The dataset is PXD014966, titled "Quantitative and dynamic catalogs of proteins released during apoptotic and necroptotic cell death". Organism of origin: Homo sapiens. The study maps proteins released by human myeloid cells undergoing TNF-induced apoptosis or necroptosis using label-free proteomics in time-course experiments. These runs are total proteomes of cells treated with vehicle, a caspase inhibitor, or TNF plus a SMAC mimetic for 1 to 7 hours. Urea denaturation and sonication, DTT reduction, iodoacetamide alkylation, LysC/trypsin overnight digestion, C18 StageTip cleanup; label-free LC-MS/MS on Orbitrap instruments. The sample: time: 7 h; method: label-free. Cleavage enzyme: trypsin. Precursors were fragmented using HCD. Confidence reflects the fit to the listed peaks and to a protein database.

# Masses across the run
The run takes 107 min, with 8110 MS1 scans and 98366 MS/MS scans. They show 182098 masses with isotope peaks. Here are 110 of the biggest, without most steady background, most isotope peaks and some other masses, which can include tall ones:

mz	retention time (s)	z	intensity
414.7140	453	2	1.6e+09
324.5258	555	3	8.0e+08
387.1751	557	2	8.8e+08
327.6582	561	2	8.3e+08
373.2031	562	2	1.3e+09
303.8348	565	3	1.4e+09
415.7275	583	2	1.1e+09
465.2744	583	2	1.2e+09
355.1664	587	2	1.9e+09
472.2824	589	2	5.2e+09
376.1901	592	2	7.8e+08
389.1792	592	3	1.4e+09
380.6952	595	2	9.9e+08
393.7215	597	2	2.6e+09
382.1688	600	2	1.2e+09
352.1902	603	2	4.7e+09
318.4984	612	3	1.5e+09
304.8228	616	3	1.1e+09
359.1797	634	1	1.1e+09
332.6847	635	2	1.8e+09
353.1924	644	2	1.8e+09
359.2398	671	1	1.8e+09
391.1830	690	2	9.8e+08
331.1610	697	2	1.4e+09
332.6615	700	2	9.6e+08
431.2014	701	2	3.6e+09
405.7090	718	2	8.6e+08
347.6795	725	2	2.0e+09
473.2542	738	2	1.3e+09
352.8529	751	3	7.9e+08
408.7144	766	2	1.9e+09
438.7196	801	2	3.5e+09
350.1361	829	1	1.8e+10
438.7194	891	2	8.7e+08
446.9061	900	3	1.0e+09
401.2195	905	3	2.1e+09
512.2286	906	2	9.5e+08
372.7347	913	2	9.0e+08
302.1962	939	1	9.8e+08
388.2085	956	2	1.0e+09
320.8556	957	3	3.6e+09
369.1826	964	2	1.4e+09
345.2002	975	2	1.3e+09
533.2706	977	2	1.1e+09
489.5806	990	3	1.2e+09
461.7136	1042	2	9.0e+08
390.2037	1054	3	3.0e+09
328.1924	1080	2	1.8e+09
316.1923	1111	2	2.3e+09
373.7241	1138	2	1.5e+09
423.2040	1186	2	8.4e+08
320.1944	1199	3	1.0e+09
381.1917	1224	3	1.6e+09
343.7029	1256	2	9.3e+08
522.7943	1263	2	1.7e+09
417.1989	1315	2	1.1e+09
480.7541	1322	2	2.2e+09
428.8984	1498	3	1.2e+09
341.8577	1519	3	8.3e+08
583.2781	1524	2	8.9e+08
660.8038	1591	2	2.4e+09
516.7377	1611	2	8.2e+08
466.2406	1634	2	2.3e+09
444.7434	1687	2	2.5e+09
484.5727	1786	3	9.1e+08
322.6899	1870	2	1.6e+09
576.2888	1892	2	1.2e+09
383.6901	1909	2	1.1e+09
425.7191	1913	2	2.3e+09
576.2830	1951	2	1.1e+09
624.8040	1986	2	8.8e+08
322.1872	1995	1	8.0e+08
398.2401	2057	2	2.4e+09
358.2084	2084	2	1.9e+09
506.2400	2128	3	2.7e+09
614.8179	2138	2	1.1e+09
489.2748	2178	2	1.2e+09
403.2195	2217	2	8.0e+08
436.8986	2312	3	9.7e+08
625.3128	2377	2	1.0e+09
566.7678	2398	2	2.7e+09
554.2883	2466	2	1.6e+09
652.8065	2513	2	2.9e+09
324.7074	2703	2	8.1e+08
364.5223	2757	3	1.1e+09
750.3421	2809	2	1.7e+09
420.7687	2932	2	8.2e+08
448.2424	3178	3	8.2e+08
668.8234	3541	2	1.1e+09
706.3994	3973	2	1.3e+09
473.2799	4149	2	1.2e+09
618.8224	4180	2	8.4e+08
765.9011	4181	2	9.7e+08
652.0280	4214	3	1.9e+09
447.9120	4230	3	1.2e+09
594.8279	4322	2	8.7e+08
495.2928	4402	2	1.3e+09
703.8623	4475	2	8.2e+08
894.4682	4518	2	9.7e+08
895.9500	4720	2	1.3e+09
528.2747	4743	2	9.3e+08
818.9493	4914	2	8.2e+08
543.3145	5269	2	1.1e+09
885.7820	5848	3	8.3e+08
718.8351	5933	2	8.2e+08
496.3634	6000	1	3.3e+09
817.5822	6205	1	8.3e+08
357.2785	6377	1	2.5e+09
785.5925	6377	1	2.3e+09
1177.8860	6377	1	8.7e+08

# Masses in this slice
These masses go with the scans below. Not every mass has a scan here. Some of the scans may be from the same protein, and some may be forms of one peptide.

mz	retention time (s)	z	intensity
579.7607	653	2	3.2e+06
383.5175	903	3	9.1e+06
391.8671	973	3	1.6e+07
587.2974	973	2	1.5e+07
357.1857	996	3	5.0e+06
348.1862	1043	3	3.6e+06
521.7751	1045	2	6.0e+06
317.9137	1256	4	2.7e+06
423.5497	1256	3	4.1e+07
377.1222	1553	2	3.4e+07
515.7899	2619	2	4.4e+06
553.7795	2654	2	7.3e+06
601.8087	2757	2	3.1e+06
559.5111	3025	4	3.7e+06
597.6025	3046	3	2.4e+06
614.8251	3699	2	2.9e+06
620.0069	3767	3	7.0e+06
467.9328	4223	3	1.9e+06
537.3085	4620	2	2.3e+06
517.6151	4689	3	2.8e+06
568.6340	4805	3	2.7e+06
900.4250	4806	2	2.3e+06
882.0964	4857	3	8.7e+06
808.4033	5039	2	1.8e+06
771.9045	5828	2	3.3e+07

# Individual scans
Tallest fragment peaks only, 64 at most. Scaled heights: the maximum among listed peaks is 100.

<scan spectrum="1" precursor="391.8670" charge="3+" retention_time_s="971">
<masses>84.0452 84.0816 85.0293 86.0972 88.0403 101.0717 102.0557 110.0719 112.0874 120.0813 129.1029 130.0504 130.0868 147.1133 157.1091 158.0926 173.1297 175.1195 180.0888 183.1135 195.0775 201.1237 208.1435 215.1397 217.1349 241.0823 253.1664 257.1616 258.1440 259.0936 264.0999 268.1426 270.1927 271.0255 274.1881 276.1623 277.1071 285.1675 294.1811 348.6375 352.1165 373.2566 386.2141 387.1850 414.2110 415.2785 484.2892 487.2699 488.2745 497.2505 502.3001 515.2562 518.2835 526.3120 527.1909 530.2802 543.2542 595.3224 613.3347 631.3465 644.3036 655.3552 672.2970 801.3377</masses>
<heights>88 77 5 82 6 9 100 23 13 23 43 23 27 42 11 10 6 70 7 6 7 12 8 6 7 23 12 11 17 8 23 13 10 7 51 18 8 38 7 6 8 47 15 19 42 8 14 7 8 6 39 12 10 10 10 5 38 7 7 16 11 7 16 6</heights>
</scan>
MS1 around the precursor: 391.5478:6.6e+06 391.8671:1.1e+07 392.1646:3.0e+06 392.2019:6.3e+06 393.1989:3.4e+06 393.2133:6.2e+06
Putative peptide: RQEEEEVVR
Probability correct: 99%
Ions assigned: {"175.12": "y1", "274.19": "y2", "373.26": "y3", "502.30": "y4", "631.35": "y5", "285.17": "b2", "414.21": "b3", "543.25": "b4", "672.30": "b5", "801.34": "b6", "157.11": "y1-H2O", "158.09": "y1-NH3", "257.16": "y2-NH3", "484.29": "y4-H2O", "613.33": "y5-H2O", "268.14": "b2-NH3", "386.21": "a3", "515.26": "a4", "644.30": "a5", "84.05": "E-H2O immonium", "101.07": "Q immonium", "102.06": "E immonium", "112.09": "R-NH3 immonium"}

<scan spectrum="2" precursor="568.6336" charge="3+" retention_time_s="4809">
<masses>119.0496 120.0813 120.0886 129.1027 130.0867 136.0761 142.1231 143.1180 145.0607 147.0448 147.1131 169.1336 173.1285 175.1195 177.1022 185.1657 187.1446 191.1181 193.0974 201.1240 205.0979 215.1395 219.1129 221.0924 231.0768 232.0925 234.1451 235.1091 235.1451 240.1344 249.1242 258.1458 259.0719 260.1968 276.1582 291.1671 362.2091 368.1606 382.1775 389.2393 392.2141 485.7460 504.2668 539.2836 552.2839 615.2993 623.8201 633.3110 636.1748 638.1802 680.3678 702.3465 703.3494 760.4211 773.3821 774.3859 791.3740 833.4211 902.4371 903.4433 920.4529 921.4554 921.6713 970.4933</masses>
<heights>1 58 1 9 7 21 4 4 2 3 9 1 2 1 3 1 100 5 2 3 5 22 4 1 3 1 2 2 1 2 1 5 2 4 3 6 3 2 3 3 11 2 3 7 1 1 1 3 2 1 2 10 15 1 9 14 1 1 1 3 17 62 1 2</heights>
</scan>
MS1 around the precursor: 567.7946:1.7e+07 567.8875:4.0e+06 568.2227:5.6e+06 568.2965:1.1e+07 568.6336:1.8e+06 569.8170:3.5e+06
Putative peptide: SGSLLYLHDTLEDIK
Probability correct: 90%
Ions assigned: {"147.11": "y1", "260.20": "y2", "504.27": "y4", "833.42": "y7", "970.49": "y8", "485.75": "y8++", "623.82": "y10++", "680.37": "y11++", "145.06": "b2", "232.09": "b3", "129.10": "y1-H2O", "130.09": "y1-NH3", "136.08": "Y immonium"}
Likely interfering peptide: TIFAYFTGSK, charge 2, m/z 567.80; its peaks: b2 215.14, y2 234.15, y3 291.17, b3 362.21, y4 392.21, y5 539.28, y6 702.35, y7 773.38, y8 920.45

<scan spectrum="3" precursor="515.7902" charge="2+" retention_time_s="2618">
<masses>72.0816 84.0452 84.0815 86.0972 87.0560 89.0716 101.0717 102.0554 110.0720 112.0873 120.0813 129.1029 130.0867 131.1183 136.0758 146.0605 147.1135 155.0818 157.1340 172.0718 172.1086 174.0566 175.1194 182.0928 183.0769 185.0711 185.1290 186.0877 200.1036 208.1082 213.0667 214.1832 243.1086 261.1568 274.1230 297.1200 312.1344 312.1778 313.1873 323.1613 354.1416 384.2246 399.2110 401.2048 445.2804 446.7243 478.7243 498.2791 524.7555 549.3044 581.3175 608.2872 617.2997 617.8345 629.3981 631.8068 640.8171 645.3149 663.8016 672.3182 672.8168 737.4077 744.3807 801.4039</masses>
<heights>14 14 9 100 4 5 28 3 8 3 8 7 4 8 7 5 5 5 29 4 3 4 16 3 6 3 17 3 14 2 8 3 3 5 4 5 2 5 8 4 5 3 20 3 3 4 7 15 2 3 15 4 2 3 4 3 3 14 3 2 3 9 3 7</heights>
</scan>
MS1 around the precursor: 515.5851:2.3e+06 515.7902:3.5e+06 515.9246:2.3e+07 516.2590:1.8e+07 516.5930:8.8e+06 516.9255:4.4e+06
Putative peptide: LC[+57.0215]QALAINK
Probability correct: 99%
Ions assigned: {"147.11": "y1", "261.16": "y2", "445.28": "y4", "629.40": "y6", "274.12": "b2", "129.10": "y1-H2O", "130.09": "y1-NH3", "313.19": "internal QAL", "384.22": "internal QALA", "84.05": "Q-NH3 immonium", "84.08": "K-NH3 immonium", "86.10": "L/I immonium", "87.06": "N immonium", "101.07": "Q immonium"}

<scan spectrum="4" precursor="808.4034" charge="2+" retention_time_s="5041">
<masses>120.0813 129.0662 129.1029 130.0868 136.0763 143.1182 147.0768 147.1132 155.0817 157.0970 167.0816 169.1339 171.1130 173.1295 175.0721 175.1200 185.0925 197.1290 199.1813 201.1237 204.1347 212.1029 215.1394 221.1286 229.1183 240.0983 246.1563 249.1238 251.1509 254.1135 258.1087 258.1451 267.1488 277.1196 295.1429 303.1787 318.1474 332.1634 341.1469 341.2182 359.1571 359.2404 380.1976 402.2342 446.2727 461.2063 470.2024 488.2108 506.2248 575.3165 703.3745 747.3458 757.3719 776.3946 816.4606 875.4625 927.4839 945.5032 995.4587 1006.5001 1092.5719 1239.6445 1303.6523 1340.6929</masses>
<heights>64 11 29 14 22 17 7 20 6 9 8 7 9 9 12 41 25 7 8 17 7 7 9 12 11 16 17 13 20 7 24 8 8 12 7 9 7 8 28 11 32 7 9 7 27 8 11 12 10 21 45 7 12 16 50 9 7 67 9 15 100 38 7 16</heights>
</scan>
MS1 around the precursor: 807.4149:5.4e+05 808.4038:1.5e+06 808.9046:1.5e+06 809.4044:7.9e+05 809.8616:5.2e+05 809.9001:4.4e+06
Putative peptide: SSTTFFELQESIAR
Probability correct: 99%
Ions assigned: {"175.12": "y1", "246.16": "y2", "359.24": "y3", "446.27": "y4", "575.32": "y5", "703.37": "y6", "816.46": "y7", "945.50": "y8", "1092.57": "y9", "1239.64": "y10", "1340.69": "y11", "175.07": "b2", "927.48": "y8-H2O", "258.11": "b3-H2O", "359.16": "b4-H2O", "506.22": "b5-H2O", "147.08": "a2", "173.13": "internal SI-CO", "201.12": "internal SI", "221.13": "internal TF-CO", "249.12": "internal TF", "267.15": "internal FF-CO", "277.12": "internal FE", "295.14": "internal FF", "120.08": "F immonium"}

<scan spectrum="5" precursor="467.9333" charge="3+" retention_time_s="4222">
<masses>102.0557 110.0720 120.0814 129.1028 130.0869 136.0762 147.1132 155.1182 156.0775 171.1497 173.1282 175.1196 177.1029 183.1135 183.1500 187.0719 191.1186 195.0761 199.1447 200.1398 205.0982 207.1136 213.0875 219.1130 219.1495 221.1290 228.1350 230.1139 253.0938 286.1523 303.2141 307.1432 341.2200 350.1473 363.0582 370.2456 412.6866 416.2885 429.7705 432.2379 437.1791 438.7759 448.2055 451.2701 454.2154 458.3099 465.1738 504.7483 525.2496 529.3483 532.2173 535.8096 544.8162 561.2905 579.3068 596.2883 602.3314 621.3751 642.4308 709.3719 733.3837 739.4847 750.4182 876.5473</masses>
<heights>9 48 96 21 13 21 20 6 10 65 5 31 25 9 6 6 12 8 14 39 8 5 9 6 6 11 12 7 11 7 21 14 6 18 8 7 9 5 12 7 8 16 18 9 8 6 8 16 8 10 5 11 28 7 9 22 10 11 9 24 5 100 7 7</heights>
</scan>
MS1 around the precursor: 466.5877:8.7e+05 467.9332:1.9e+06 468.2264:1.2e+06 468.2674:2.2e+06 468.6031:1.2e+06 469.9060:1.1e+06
Putative peptide: VVDPDHPLAALVR
Probability correct: 99%
Ions assigned: {"175.12": "y1", "458.31": "y4", "529.35": "y5", "642.43": "y6", "739.48": "y7", "370.25": "y7++", "876.55": "y8", "438.78": "y8++", "544.82": "y10++", "602.33": "y11++", "199.14": "b2", "535.81": "y10-H2O++", "171.15": "a2", "350.15": "internal PDH", "465.17": "internal DPDH", "110.07": "H immonium"}
Likely interfering peptide: NLLAAFC[+57.0215]K, charge 2, m/z 468.75; its peaks: y1 147.11, b2 228.14, y2 307.14, b3 341.22, y3 454.22, y4 525.25, y5 596.29, y6 709.37

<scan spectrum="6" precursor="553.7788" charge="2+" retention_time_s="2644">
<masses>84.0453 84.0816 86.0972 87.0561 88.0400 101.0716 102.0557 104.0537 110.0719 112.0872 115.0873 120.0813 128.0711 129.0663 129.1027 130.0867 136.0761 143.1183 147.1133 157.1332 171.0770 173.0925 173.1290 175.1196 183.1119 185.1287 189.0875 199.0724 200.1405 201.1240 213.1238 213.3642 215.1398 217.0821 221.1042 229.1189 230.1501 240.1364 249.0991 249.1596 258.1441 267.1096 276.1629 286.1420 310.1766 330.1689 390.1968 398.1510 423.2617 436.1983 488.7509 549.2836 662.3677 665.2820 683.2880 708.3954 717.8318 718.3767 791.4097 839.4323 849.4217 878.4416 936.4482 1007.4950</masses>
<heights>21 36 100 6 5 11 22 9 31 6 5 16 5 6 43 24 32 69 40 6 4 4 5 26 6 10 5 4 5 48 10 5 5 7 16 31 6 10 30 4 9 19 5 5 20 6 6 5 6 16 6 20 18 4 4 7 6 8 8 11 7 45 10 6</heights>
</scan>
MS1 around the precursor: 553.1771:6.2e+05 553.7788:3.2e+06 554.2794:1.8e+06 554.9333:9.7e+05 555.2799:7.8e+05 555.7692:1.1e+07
Putative peptide: VESELLC[+57.0215]TR
Probability correct: 99%
Ions assigned: {"175.12": "y1", "436.20": "y3", "549.28": "y4", "662.37": "y5", "791.41": "y6", "878.44": "y7", "1007.50": "y8", "229.12": "b2", "201.12": "a2", "330.17": "internal SEL", "84.05": "E-H2O immonium", "86.10": "L/I immonium", "102.06": "E immonium", "112.09": "R-NH3 immonium"}

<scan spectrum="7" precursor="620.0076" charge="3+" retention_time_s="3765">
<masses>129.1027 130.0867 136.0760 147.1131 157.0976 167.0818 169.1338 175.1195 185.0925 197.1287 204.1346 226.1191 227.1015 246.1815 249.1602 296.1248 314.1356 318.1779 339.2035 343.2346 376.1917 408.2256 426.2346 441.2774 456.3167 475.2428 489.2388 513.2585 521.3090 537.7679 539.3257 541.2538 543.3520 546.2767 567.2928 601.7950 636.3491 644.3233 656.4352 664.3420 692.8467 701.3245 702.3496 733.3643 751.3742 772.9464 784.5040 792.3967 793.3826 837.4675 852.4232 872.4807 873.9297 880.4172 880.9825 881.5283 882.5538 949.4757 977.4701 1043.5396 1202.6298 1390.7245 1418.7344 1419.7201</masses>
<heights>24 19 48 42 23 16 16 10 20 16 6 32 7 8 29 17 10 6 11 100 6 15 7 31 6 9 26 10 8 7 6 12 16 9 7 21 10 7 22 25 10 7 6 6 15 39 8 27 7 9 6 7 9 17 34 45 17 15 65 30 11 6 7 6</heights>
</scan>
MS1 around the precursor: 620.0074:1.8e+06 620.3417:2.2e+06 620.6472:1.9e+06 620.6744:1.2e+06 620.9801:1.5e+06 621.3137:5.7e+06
Putative peptide: PSEPRPSPEPQISIPVK
Probability correct: 99%
Ions assigned: {"147.11": "y1", "246.18": "y2", "343.23": "y3", "456.32": "y4", "543.35": "y5", "656.44": "y6", "441.28": "y8++", "772.95": "y14++", "837.47": "y15++", "880.98": "y16++", "185.09": "b2", "314.14": "b3", "567.29": "b5", "664.34": "b6", "751.37": "b7", "376.19": "b7++", "977.47": "b9", "489.24": "b9++", "537.77": "b10++", "601.80": "b11++", "129.10": "y1-H2O", "130.09": "y1-NH3", "167.08": "b2-H2O", "296.12": "b3-H2O", "733.36": "b7-H2O", "692.85": "b13-H2O++", "157.10": "a2", "636.35": "a6", "949.48": "a9", "169.13": "internal PV-CO", "197.13": "internal PV", "226.12": "internal PQ", "227.10": "internal EP", "339.20": "internal PQI", "426.23": "internal PQIS"}

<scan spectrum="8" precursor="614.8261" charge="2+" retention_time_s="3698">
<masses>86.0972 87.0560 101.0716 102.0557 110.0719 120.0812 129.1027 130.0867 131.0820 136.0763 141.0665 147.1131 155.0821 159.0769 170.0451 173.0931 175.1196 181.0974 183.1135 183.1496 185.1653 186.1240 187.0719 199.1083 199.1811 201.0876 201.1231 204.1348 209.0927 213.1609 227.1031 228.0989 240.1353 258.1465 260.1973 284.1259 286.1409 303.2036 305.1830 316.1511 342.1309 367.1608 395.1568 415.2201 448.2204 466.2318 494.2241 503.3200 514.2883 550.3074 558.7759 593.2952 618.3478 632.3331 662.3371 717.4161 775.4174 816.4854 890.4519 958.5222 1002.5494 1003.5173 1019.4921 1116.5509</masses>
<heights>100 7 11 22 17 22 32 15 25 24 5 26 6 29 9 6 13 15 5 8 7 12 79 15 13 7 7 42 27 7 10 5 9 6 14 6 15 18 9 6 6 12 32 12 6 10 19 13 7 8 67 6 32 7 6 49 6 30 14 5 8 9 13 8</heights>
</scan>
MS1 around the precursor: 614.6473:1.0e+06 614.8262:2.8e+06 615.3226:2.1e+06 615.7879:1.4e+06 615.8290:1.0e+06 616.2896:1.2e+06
Putative peptide: EPGEVVDSLVGK
Probability correct: 99%
Ions assigned: {"147.11": "y1", "204.13": "y2", "303.20": "y3", "503.32": "y5", "618.35": "y6", "717.42": "y7", "816.49": "y8", "1002.55": "y10", "550.31": "y11++", "227.10": "b2", "284.13": "b3", "129.10": "y1-H2O", "130.09": "y1-NH3", "186.12": "y2-H2O", "209.09": "b2-H2O", "395.16": "b4-H2O", "494.22": "b5-H2O", "593.30": "b6-H2O", "102.06": "a1", "199.11": "a2", "155.08": "internal PG", "159.08": "internal GE-CO", "183.11": "internal SL-H2O", "185.17": "internal LV-CO", "187.07": "internal GE", "201.12": "internal SL", "213.16": "internal LV", "286.14": "internal GEV", "316.15": "internal DSL", "415.22": "internal VDSL", "86.10": "L/I immonium"}
Likely interfering peptide: IPEDLDEITGK, charge 2, m/z 615.32; its peaks: y3 305.18, y6 662.34, y7 775.42, y8 890.45, y9 1019.49, y10 1116.55

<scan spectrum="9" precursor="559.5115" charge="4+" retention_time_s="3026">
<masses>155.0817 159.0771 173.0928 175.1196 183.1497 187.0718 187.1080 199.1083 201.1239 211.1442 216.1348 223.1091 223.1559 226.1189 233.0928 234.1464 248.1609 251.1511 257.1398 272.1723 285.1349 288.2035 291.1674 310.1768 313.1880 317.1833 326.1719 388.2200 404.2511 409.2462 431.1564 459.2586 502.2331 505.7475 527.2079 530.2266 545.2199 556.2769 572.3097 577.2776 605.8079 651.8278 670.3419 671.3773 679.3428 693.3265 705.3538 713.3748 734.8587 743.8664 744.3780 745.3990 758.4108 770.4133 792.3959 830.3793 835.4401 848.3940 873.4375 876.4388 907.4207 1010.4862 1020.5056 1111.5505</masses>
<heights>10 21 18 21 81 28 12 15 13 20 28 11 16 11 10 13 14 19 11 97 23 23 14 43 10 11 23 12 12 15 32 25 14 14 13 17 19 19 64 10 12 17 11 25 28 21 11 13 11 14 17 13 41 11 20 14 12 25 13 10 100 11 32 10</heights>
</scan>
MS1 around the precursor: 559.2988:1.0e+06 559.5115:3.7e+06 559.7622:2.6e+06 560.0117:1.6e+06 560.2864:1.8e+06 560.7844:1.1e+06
Putative peptide: none found

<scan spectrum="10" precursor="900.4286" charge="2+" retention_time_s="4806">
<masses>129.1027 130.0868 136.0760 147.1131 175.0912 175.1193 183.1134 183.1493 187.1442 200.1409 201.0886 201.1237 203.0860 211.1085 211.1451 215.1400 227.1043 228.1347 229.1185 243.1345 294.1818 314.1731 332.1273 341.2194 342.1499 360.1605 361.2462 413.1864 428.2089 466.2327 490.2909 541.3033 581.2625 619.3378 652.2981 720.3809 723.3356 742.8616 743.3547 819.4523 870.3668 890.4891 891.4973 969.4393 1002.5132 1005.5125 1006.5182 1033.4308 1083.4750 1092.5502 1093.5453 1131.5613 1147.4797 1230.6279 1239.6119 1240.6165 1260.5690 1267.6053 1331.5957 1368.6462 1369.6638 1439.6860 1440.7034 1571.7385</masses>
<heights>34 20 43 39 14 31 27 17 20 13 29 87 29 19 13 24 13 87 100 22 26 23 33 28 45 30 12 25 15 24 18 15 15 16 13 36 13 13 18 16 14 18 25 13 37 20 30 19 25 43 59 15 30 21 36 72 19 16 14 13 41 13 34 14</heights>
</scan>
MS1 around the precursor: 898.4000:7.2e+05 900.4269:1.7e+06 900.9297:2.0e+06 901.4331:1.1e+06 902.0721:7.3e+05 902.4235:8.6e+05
Putative peptide: EVMAEFSDAVTEETLK with an M+1 precursor
Probability correct: 99%
Ions assigned: {"147.11": "y1", "361.25": "y3", "490.29": "y4", "619.34": "y5", "720.38": "y6", "819.45": "y7", "890.49": "y8", "1005.51": "y9", "1092.55": "y10", "1239.61": "y11", "1368.65": "y12", "1439.69": "y13", "229.12": "b2", "360.16": "b3", "129.10": "y1-H2O", "130.09": "y1-NH3", "211.11": "b2-H2O", "342.15": "b3-H2O", "413.19": "b4-H2O", "201.12": "a2", "332.13": "internal MAE", "891.50": "y8 13C", "1006.52": "y9 13C", "1093.55": "y10 13C", "1240.62": "y11 13C"}

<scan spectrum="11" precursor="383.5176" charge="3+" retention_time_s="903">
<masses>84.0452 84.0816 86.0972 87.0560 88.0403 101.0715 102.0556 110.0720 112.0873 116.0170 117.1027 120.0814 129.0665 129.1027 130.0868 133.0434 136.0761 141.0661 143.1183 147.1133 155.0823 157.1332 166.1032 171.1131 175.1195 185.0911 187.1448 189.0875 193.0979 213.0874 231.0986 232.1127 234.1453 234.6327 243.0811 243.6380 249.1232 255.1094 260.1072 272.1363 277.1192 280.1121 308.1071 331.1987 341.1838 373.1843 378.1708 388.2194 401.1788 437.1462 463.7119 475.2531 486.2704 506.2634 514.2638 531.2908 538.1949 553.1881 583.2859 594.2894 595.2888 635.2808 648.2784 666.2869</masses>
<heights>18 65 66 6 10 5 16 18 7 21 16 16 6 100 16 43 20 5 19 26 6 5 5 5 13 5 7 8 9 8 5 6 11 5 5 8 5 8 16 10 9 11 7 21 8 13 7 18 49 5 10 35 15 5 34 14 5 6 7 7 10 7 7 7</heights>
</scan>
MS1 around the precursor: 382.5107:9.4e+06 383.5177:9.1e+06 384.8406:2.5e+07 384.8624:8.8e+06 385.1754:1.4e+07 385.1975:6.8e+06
Putative peptide: DRELC[+57.0215]SGPSK
Probability correct: 99%
Ions assigned: {"147.11": "y1", "234.15": "y2", "331.20": "y3", "166.10": "y3++", "388.22": "y4", "475.25": "y5", "635.28": "y6", "272.14": "b2", "401.18": "b3", "514.26": "b4", "129.10": "y1-H2O", "130.09": "y1-NH3", "255.11": "b2-NH3", "249.12": "b4-NH3++", "88.04": "a1", "373.18": "a3", "486.27": "a4", "84.05": "E-H2O immonium", "84.08": "K-NH3 immonium", "86.10": "L/I immonium", "102.06": "E immonium", "112.09": "R-NH3 immonium", "133.04": "C(cam) immonium"}

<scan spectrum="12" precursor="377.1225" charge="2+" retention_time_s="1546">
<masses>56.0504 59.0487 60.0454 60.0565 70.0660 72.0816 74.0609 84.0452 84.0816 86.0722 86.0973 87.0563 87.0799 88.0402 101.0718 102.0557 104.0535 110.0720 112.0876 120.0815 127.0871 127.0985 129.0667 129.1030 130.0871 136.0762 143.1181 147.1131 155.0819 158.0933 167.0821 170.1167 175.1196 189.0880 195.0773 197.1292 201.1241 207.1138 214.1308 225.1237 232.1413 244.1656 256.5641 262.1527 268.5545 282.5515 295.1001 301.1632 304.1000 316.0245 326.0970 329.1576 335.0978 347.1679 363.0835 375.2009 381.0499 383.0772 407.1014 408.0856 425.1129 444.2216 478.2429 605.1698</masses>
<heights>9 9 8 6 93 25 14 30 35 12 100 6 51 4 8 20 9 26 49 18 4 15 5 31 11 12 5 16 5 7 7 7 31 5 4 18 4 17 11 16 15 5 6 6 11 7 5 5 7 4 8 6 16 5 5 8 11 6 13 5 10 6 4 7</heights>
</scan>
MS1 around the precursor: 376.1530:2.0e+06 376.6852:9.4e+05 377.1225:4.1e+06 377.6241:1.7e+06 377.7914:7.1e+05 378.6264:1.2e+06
Putative peptide: no reliable match

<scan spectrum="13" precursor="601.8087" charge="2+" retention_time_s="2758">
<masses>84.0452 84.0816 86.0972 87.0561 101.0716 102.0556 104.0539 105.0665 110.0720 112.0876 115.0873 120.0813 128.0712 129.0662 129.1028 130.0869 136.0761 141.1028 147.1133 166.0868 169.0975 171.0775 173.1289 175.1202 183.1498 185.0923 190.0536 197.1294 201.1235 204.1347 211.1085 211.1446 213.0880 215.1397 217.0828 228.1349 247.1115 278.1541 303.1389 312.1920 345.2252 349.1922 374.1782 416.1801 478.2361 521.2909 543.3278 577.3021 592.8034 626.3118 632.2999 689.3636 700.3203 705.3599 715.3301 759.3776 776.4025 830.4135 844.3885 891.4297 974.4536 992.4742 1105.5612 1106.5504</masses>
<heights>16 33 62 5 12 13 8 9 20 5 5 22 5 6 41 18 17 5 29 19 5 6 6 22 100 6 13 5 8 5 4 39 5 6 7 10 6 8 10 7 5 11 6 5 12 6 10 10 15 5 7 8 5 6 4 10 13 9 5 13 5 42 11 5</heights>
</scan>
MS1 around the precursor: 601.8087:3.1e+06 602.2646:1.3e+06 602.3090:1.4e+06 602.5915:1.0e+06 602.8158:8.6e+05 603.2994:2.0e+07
Putative peptide: PLTDAQVEAMK
Probability correct: 99%
Ions assigned: {"147.11": "y1", "278.15": "y2", "349.19": "y3", "478.24": "y4", "577.30": "y5", "705.36": "y6", "776.40": "y7", "891.43": "y8", "992.47": "y9", "1105.56": "y10", "211.14": "b2", "312.19": "b3", "626.31": "b6", "129.10": "y1-H2O", "130.09": "y1-NH3", "759.38": "y7-NH3", "974.45": "y9-H2O", "183.15": "a2", "592.80": "precursor-H2O++", "197.13": "internal LT-H2O", "215.14": "internal LT", "217.08": "internal TD", "228.13": "internal QV", "416.18": "internal TDAQ", "84.05": "E-H2O immonium", "84.08": "K-NH3 immonium", "86.10": "L/I immonium", "101.07": "Q immonium", "102.06": "E immonium", "104.05": "M immonium"}

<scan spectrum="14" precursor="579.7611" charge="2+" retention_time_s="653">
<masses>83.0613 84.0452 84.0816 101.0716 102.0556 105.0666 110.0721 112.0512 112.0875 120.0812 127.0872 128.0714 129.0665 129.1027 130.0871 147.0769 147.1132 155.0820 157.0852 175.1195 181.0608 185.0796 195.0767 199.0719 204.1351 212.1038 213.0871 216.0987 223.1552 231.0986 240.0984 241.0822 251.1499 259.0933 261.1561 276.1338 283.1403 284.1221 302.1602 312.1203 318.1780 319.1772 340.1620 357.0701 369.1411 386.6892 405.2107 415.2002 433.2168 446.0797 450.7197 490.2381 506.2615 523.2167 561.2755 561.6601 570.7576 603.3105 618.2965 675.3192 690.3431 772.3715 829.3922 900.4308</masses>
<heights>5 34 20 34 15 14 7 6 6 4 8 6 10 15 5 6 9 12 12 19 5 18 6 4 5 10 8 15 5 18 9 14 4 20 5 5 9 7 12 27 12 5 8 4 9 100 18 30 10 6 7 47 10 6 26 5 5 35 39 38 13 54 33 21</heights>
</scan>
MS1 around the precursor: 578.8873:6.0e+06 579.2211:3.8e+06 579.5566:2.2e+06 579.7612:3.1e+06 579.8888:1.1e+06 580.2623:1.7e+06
Putative peptide: EEAGPGGAGGGGSR
Probability correct: 99%
Ions assigned: {"175.12": "y1", "319.18": "y3", "433.22": "y5", "490.24": "y6", "561.28": "y7", "618.30": "y8", "675.32": "y9", "772.37": "y10", "386.69": "y10++", "829.39": "y11", "415.20": "y11++", "900.43": "y12", "450.72": "y12++", "259.09": "b2", "241.08": "b2-H2O", "312.12": "b3-H2O", "369.14": "b4-H2O", "523.22": "b6-H2O", "102.06": "a1", "231.10": "a2", "570.76": "precursor-H2O++", "101.07": "internal AG-CO", "127.09": "internal GP-CO", "129.07": "internal AG", "155.08": "internal GP", "212.10": "internal GPG", "283.14": "internal AGPG", "340.16": "internal PGGAG", "84.05": "E-H2O immonium", "112.09": "R-NH3 immonium"}

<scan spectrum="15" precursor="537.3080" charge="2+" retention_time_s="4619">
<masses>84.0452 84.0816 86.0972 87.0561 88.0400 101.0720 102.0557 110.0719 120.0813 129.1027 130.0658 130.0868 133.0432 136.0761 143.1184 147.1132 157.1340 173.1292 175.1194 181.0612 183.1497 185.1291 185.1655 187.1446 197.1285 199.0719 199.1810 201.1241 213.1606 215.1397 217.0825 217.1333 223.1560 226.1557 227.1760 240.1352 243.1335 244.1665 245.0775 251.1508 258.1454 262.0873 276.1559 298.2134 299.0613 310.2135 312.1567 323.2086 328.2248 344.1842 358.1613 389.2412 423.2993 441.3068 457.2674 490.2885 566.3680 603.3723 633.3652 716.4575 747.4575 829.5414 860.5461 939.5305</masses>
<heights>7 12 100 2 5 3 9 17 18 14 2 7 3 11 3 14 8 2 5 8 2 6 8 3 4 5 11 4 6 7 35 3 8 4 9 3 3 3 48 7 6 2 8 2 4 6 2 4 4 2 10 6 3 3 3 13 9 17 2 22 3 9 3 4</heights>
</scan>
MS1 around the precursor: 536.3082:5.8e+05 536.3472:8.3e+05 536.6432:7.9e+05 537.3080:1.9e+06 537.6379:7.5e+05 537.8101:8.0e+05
Putative peptide: DEILLTLEK
Probability correct: 99%
Ions assigned: {"147.11": "y1", "276.16": "y2", "389.24": "y3", "490.29": "y4", "603.37": "y5", "716.46": "y6", "829.54": "y7", "245.08": "b2", "358.16": "b3", "129.10": "y1-H2O", "130.09": "y1-NH3", "258.15": "y2-H2O", "88.04": "a1", "217.08": "a2", "187.14": "internal LT-CO", "197.13": "internal LT-H2O", "199.18": "internal IL-CO", "215.14": "internal LT", "227.18": "internal IL", "243.13": "internal EI", "310.21": "internal LLT-H2O", "328.22": "internal LLT", "344.18": "internal TLE", "441.31": "internal ILLT", "457.27": "internal LTLE", "84.05": "E-H2O immonium", "84.08": "K-NH3 immonium", "86.10": "L/I immonium", "102.06": "E immonium"}

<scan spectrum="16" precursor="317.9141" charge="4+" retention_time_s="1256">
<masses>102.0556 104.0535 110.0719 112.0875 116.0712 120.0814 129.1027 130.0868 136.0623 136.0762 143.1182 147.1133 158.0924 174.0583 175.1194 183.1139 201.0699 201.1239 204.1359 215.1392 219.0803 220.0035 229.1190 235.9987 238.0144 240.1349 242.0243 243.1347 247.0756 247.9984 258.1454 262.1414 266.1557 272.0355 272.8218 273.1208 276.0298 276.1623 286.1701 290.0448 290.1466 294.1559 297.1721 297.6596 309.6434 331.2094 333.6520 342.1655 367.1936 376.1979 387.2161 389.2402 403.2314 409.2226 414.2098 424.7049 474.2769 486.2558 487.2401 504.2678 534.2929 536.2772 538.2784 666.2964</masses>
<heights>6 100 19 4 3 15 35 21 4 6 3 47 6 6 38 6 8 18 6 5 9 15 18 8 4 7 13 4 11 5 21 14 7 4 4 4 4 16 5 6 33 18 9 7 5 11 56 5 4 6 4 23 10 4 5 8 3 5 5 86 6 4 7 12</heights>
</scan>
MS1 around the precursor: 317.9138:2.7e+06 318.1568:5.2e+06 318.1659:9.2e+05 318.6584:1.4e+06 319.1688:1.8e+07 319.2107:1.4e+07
Putative peptide: RQEHDISLDR
Probability correct: 99%
Ions assigned: {"175.12": "y1", "290.15": "y2", "403.23": "y3", "414.21": "b3", "666.30": "b5", "333.65": "b5++", "158.09": "y1-NH3", "273.12": "y2-NH3", "424.70": "b7-H2O++", "102.06": "E immonium", "110.07": "H immonium", "112.09": "R-NH3 immonium"}

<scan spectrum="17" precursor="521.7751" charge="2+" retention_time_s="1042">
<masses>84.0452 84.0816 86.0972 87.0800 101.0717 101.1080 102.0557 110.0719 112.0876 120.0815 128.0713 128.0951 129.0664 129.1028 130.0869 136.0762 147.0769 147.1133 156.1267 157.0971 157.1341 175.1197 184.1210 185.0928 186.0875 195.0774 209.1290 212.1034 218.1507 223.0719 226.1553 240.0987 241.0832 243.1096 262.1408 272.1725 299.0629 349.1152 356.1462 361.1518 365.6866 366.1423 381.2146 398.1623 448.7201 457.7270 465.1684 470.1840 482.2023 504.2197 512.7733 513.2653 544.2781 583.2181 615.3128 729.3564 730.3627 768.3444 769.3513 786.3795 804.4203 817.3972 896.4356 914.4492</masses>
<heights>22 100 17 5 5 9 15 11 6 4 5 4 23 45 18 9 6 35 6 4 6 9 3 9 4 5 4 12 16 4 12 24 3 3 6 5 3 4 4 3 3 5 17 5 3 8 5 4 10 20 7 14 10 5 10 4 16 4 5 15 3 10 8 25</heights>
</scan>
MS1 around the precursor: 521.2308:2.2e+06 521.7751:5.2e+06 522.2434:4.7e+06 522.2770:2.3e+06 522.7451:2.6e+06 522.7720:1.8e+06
Putative peptide: KPSPEELDK
Probability correct: 99%
Ions assigned: {"147.11": "y1", "262.14": "y2", "730.36": "y6", "365.69": "y6++", "817.40": "y7", "914.45": "y8", "457.73": "y8++", "226.16": "b2", "896.44": "b8", "448.72": "b8++", "129.10": "y1-H2O", "130.09": "y1-NH3", "209.13": "b2-NH3", "101.11": "a1", "512.77": "precursor-H2O++", "513.27": "precursor-NH3++", "356.15": "internal PEE", "84.05": "E-H2O immonium", "84.08": "K-NH3 immonium", "86.10": "L/I immonium", "102.06": "E immonium"}

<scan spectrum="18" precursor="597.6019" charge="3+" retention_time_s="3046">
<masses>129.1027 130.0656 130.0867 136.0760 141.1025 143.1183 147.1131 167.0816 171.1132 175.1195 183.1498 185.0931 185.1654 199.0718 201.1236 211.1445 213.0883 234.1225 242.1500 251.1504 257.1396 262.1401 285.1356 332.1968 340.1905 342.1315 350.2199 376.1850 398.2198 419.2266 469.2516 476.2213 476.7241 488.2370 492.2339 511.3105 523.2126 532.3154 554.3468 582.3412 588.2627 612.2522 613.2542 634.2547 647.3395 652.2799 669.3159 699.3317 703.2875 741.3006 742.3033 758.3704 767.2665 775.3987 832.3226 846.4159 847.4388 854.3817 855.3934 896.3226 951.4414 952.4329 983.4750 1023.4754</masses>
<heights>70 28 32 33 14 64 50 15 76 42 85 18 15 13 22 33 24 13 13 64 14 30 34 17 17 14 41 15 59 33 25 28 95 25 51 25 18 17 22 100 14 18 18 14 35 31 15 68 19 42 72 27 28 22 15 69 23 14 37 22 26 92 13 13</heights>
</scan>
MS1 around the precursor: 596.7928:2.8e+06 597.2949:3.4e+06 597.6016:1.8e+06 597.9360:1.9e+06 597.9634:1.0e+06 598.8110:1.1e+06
Putative peptide: LHFLAPSEEDEM[+15.9949]NDK
Probability correct: 99%
Ions assigned: {"147.11": "y1", "262.14": "y2", "376.19": "y3", "896.32": "y7", "251.15": "b2", "398.22": "b3", "582.34": "b5", "129.10": "y1-H2O", "130.09": "y1-NH3", "588.26": "y5-CH4SO", "634.25": "y5-H2O", "703.29": "y6-CH4SO", "554.35": "a5"}

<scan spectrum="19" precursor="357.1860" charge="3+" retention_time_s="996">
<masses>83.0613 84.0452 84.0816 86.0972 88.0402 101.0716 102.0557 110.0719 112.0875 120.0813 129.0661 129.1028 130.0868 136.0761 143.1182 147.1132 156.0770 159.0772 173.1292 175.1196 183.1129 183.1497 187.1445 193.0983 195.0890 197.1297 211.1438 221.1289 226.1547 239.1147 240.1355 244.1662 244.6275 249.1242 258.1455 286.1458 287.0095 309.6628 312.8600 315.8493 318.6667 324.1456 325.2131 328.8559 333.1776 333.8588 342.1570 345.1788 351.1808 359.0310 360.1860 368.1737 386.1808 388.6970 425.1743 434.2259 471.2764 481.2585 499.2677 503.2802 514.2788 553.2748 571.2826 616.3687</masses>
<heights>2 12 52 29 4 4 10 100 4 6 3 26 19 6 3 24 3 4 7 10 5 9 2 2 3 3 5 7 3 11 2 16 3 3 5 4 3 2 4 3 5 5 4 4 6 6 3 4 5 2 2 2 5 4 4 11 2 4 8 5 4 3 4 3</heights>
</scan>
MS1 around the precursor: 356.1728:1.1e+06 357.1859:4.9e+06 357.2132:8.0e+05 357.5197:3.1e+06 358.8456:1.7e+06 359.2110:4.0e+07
Putative peptide: HTFIHTGEK
Probability correct: 99%
Ions assigned: {"147.11": "y1", "333.18": "y3", "434.23": "y4", "571.28": "y5", "286.15": "y5++", "239.11": "b2", "386.18": "b3", "499.27": "b4", "318.67": "b5++", "129.10": "y1-H2O", "130.09": "y1-NH3", "258.15": "y2-H2O", "553.27": "y5-H2O", "368.17": "b3-H2O", "481.26": "b4-H2O", "309.66": "b5-H2O++", "360.19": "b6-H2O++", "388.70": "b7-H2O++", "351.18": "precursor-H2O+++", "159.08": "internal TG", "221.13": "internal TF-CO", "249.12": "internal TF", "84.05": "E-H2O immonium", "84.08": "K-NH3 immonium", "86.10": "L/I immonium", "102.06": "E immonium", "110.07": "H immonium", "120.08": "F immonium"}

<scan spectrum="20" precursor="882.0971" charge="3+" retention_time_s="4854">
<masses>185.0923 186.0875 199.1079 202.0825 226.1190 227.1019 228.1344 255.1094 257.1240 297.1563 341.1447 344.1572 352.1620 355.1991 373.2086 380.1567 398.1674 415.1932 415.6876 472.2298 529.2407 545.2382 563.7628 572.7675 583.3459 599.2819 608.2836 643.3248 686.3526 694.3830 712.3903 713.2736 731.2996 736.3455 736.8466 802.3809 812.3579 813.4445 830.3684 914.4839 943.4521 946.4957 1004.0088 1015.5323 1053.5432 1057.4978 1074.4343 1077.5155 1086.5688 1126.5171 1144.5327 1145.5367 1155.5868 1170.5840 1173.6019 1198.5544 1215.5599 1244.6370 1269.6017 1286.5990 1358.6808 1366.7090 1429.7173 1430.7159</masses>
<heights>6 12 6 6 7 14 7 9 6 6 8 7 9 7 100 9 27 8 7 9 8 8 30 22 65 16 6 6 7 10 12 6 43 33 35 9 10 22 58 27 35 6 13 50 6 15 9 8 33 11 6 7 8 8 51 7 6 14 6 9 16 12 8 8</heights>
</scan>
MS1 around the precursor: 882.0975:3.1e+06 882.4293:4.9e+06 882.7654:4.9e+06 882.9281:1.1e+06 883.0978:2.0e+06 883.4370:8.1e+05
Putative peptide: PAGGDFGEVLNSAANASATTTEPLPEK
Probability correct: 99%
Ions assigned: {"373.21": "y3", "583.35": "y5", "712.39": "y6", "914.48": "y8", "1015.53": "y9", "1086.57": "y10", "1173.60": "y11", "1244.64": "y12", "1358.68": "y13", "1429.72": "y14", "226.12": "b3", "398.17": "b5", "545.24": "b6", "731.30": "b8", "830.37": "b9", "943.45": "b10", "1057.50": "b11", "1144.53": "b12", "1215.56": "b13", "1286.60": "b14", "355.20": "y3-H2O", "694.38": "y6-H2O", "1155.59": "y11-H2O", "380.16": "b5-H2O", "812.36": "b9-H2O", "1126.52": "b12-H2O", "186.09": "internal AN", "199.11": "internal EP-CO", "202.08": "internal NS", "227.10": "internal EP", "228.13": "internal LN", "257.12": "internal AAN", "344.16": "internal NSAA", "1145.54": "b12 13C", "1430.72": "y14 13C"}

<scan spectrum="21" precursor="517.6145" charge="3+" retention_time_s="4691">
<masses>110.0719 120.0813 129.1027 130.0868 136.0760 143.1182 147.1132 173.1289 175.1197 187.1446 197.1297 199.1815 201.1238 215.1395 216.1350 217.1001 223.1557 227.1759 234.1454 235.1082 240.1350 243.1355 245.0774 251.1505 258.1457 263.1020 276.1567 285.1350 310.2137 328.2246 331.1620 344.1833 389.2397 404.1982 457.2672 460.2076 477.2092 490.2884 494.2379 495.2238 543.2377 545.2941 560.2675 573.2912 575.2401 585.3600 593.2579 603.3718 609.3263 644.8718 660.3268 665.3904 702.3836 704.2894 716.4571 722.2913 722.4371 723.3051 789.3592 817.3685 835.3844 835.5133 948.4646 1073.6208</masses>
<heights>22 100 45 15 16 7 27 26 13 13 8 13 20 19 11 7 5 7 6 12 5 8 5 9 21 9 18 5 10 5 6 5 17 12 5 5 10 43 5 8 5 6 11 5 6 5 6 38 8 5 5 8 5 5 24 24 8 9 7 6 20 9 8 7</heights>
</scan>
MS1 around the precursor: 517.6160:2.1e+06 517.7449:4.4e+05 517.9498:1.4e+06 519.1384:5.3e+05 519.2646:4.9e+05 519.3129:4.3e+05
Relative to scan 15, the neutral mass is about 477.22 Da heavier. Shared peaks include scan 15's y1, y2, y3, y4, y5 and y6. Shifted by that mass: scan 15's b3 to 835.38 (b7 here).
Putative peptide: FDSKDEILLTLEK
Probability correct: 99%
Ions assigned: {"147.11": "y1", "276.16": "y2", "389.24": "y3", "490.29": "y4", "603.37": "y5", "716.46": "y6", "1073.62": "y9", "644.87": "y11++", "702.38": "y12++", "263.10": "b2", "593.26": "b5", "835.38": "b7", "948.46": "b8", "129.10": "y1-H2O", "130.09": "y1-NH3", "258.15": "y2-H2O", "585.36": "y5-H2O", "575.24": "b5-H2O", "704.29": "b6-H2O", "817.37": "b7-H2O", "573.29": "b10-NH3++", "235.11": "a2", "187.14": "internal LT-CO", "197.13": "internal LT-H2O", "199.18": "internal IL-CO", "215.14": "internal LT", "216.14": "internal SK", "227.18": "internal IL", "243.14": "internal EI", "245.08": "internal DE", "310.21": "internal LLT-H2O", "328.22": "internal LLT", "331.16": "internal DSK", "344.18": "internal TLE", "457.27": "internal LTLE", "460.21": "internal SKDE", "120.08": "F immonium"}

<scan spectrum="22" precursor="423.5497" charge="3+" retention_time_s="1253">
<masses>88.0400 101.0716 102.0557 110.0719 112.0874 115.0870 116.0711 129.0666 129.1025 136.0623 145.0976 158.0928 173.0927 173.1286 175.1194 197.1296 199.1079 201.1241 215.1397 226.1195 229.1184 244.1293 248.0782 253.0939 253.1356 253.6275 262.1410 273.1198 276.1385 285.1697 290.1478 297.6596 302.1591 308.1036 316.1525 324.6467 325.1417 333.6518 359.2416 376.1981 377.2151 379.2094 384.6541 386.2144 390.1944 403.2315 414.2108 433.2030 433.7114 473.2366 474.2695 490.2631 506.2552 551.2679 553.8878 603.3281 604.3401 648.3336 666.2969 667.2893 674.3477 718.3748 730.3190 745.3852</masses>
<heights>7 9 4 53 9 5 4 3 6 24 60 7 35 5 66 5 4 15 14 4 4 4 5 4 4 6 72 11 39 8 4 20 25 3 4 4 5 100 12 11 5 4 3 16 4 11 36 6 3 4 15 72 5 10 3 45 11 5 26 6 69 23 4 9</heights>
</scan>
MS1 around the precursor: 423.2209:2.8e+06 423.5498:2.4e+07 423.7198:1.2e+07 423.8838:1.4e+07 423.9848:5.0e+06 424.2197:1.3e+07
Same neutral mass as scan 16, in a different charge state and at about the same time. Shared peaks include that scan's b3, b5, b5++, y1, y2 and y3.
Putative peptide: RQEHDISLDR
Probability correct: 99%
Ions assigned: {"175.12": "y1", "290.15": "y2", "403.23": "y3", "490.26": "y4", "718.37": "y6", "285.17": "b2", "414.21": "b3", "551.27": "b4", "276.14": "b4++", "666.30": "b5", "333.65": "b5++", "390.19": "b6++", "433.71": "b7++", "158.09": "y1-NH3", "273.12": "y2-NH3", "473.24": "y4-NH3", "324.65": "b5-H2O++", "325.14": "b5-NH3++", "386.21": "a3", "173.13": "internal IS-CO", "201.12": "internal IS", "229.12": "internal DI", "253.09": "internal HD", "316.15": "internal DIS", "88.04": "D immonium", "101.07": "Q immonium", "102.06": "E immonium", "110.07": "H immonium", "112.09": "R-NH3 immonium"}

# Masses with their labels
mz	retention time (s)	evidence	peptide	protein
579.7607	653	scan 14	EEAGPGGAGGGGSR	SFSWAP
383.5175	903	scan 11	DRELC[+57.0215]SGPSK	MPG
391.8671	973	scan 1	RQEEEEVVR	YTHDF1
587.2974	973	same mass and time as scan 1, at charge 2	RQEEEEVVR	YTHDF1
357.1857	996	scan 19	HTFIHTGEK	GFI1
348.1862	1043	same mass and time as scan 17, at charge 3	KPSPEELDK	UBAC1
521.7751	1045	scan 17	KPSPEELDK	UBAC1
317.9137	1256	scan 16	RQEHDISLDR	SYMPK
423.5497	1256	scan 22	RQEHDISLDR	SYMPK
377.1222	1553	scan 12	not assigned	-
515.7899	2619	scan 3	LC[+57.0215]QALAINK	MPG
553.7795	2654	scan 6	VESELLC[+57.0215]TR	GFI1
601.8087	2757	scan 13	PLTDAQVEAMK	SYMPK
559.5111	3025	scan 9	not assigned	-
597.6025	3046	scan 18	LHFLAPSEEDEM[+15.9949]NDK	OGFOD1
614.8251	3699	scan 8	EPGEVVDSLVGK	SPIN1 (or a close relative)
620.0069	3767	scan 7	PSEPRPSPEPQISIPVK	PDHX
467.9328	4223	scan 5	VVDPDHPLAALVR	SFSWAP
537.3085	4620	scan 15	DEILLTLEK	PMPCA
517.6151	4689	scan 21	FDSKDEILLTLEK	PMPCA
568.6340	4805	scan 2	SGSLLYLHDTLEDIK	VCPIP1
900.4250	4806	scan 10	EVMAEFSDAVTEETLK with an M+1 precursor	OGFOD1
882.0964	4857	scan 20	PAGGDFGEVLNSAANASATTTEPLPEK	TPD52
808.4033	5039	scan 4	SSTTFFELQESIAR	VCPIP1
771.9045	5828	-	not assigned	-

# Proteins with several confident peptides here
- Scans 2 and 4: 2 peptides of Deubiquitinating protein VCPIP1 (VCPIP1, Q96JH7). These scans cover residues 185-199 and 793-806 of its 1222 residues.
- Scans 3 and 11: 2 peptides of DNA-3-methyladenine glycosylase (MPG, P29372). These scans cover residues 211-229 of its 298 residues.
- Scans 5 and 14: 2 peptides of Splicing factor, suppressor of white-apricot homolog (SFSWAP, Q12872). These scans cover residues 19-32 and 319-331 of its 951 residues.
- Scans 6 and 19: 2 peptides of Zinc finger protein Gfi-1 (GFI1, Q99684). These scans cover residues 239-247 and 358-366 of its 422 residues.
- Scans 10 and 18: 2 peptides of Prolyl 3-hydroxylase OGFOD1 (OGFOD1, Q8N543). These scans cover residues 21-36 and 365-379 of its 542 residues.
- Scans 13, 16 and 22: 2 peptides of Symplekin (SYMPK, Q92797). These scans cover residues 206-215 and 552-562 of its 1274 residues.
- Scans 15 and 21: 2 peptides of Mitochondrial-processing peptidase subunit alpha (PMPCA, Q10713). These scans cover residues 123-135 of its 525 residues.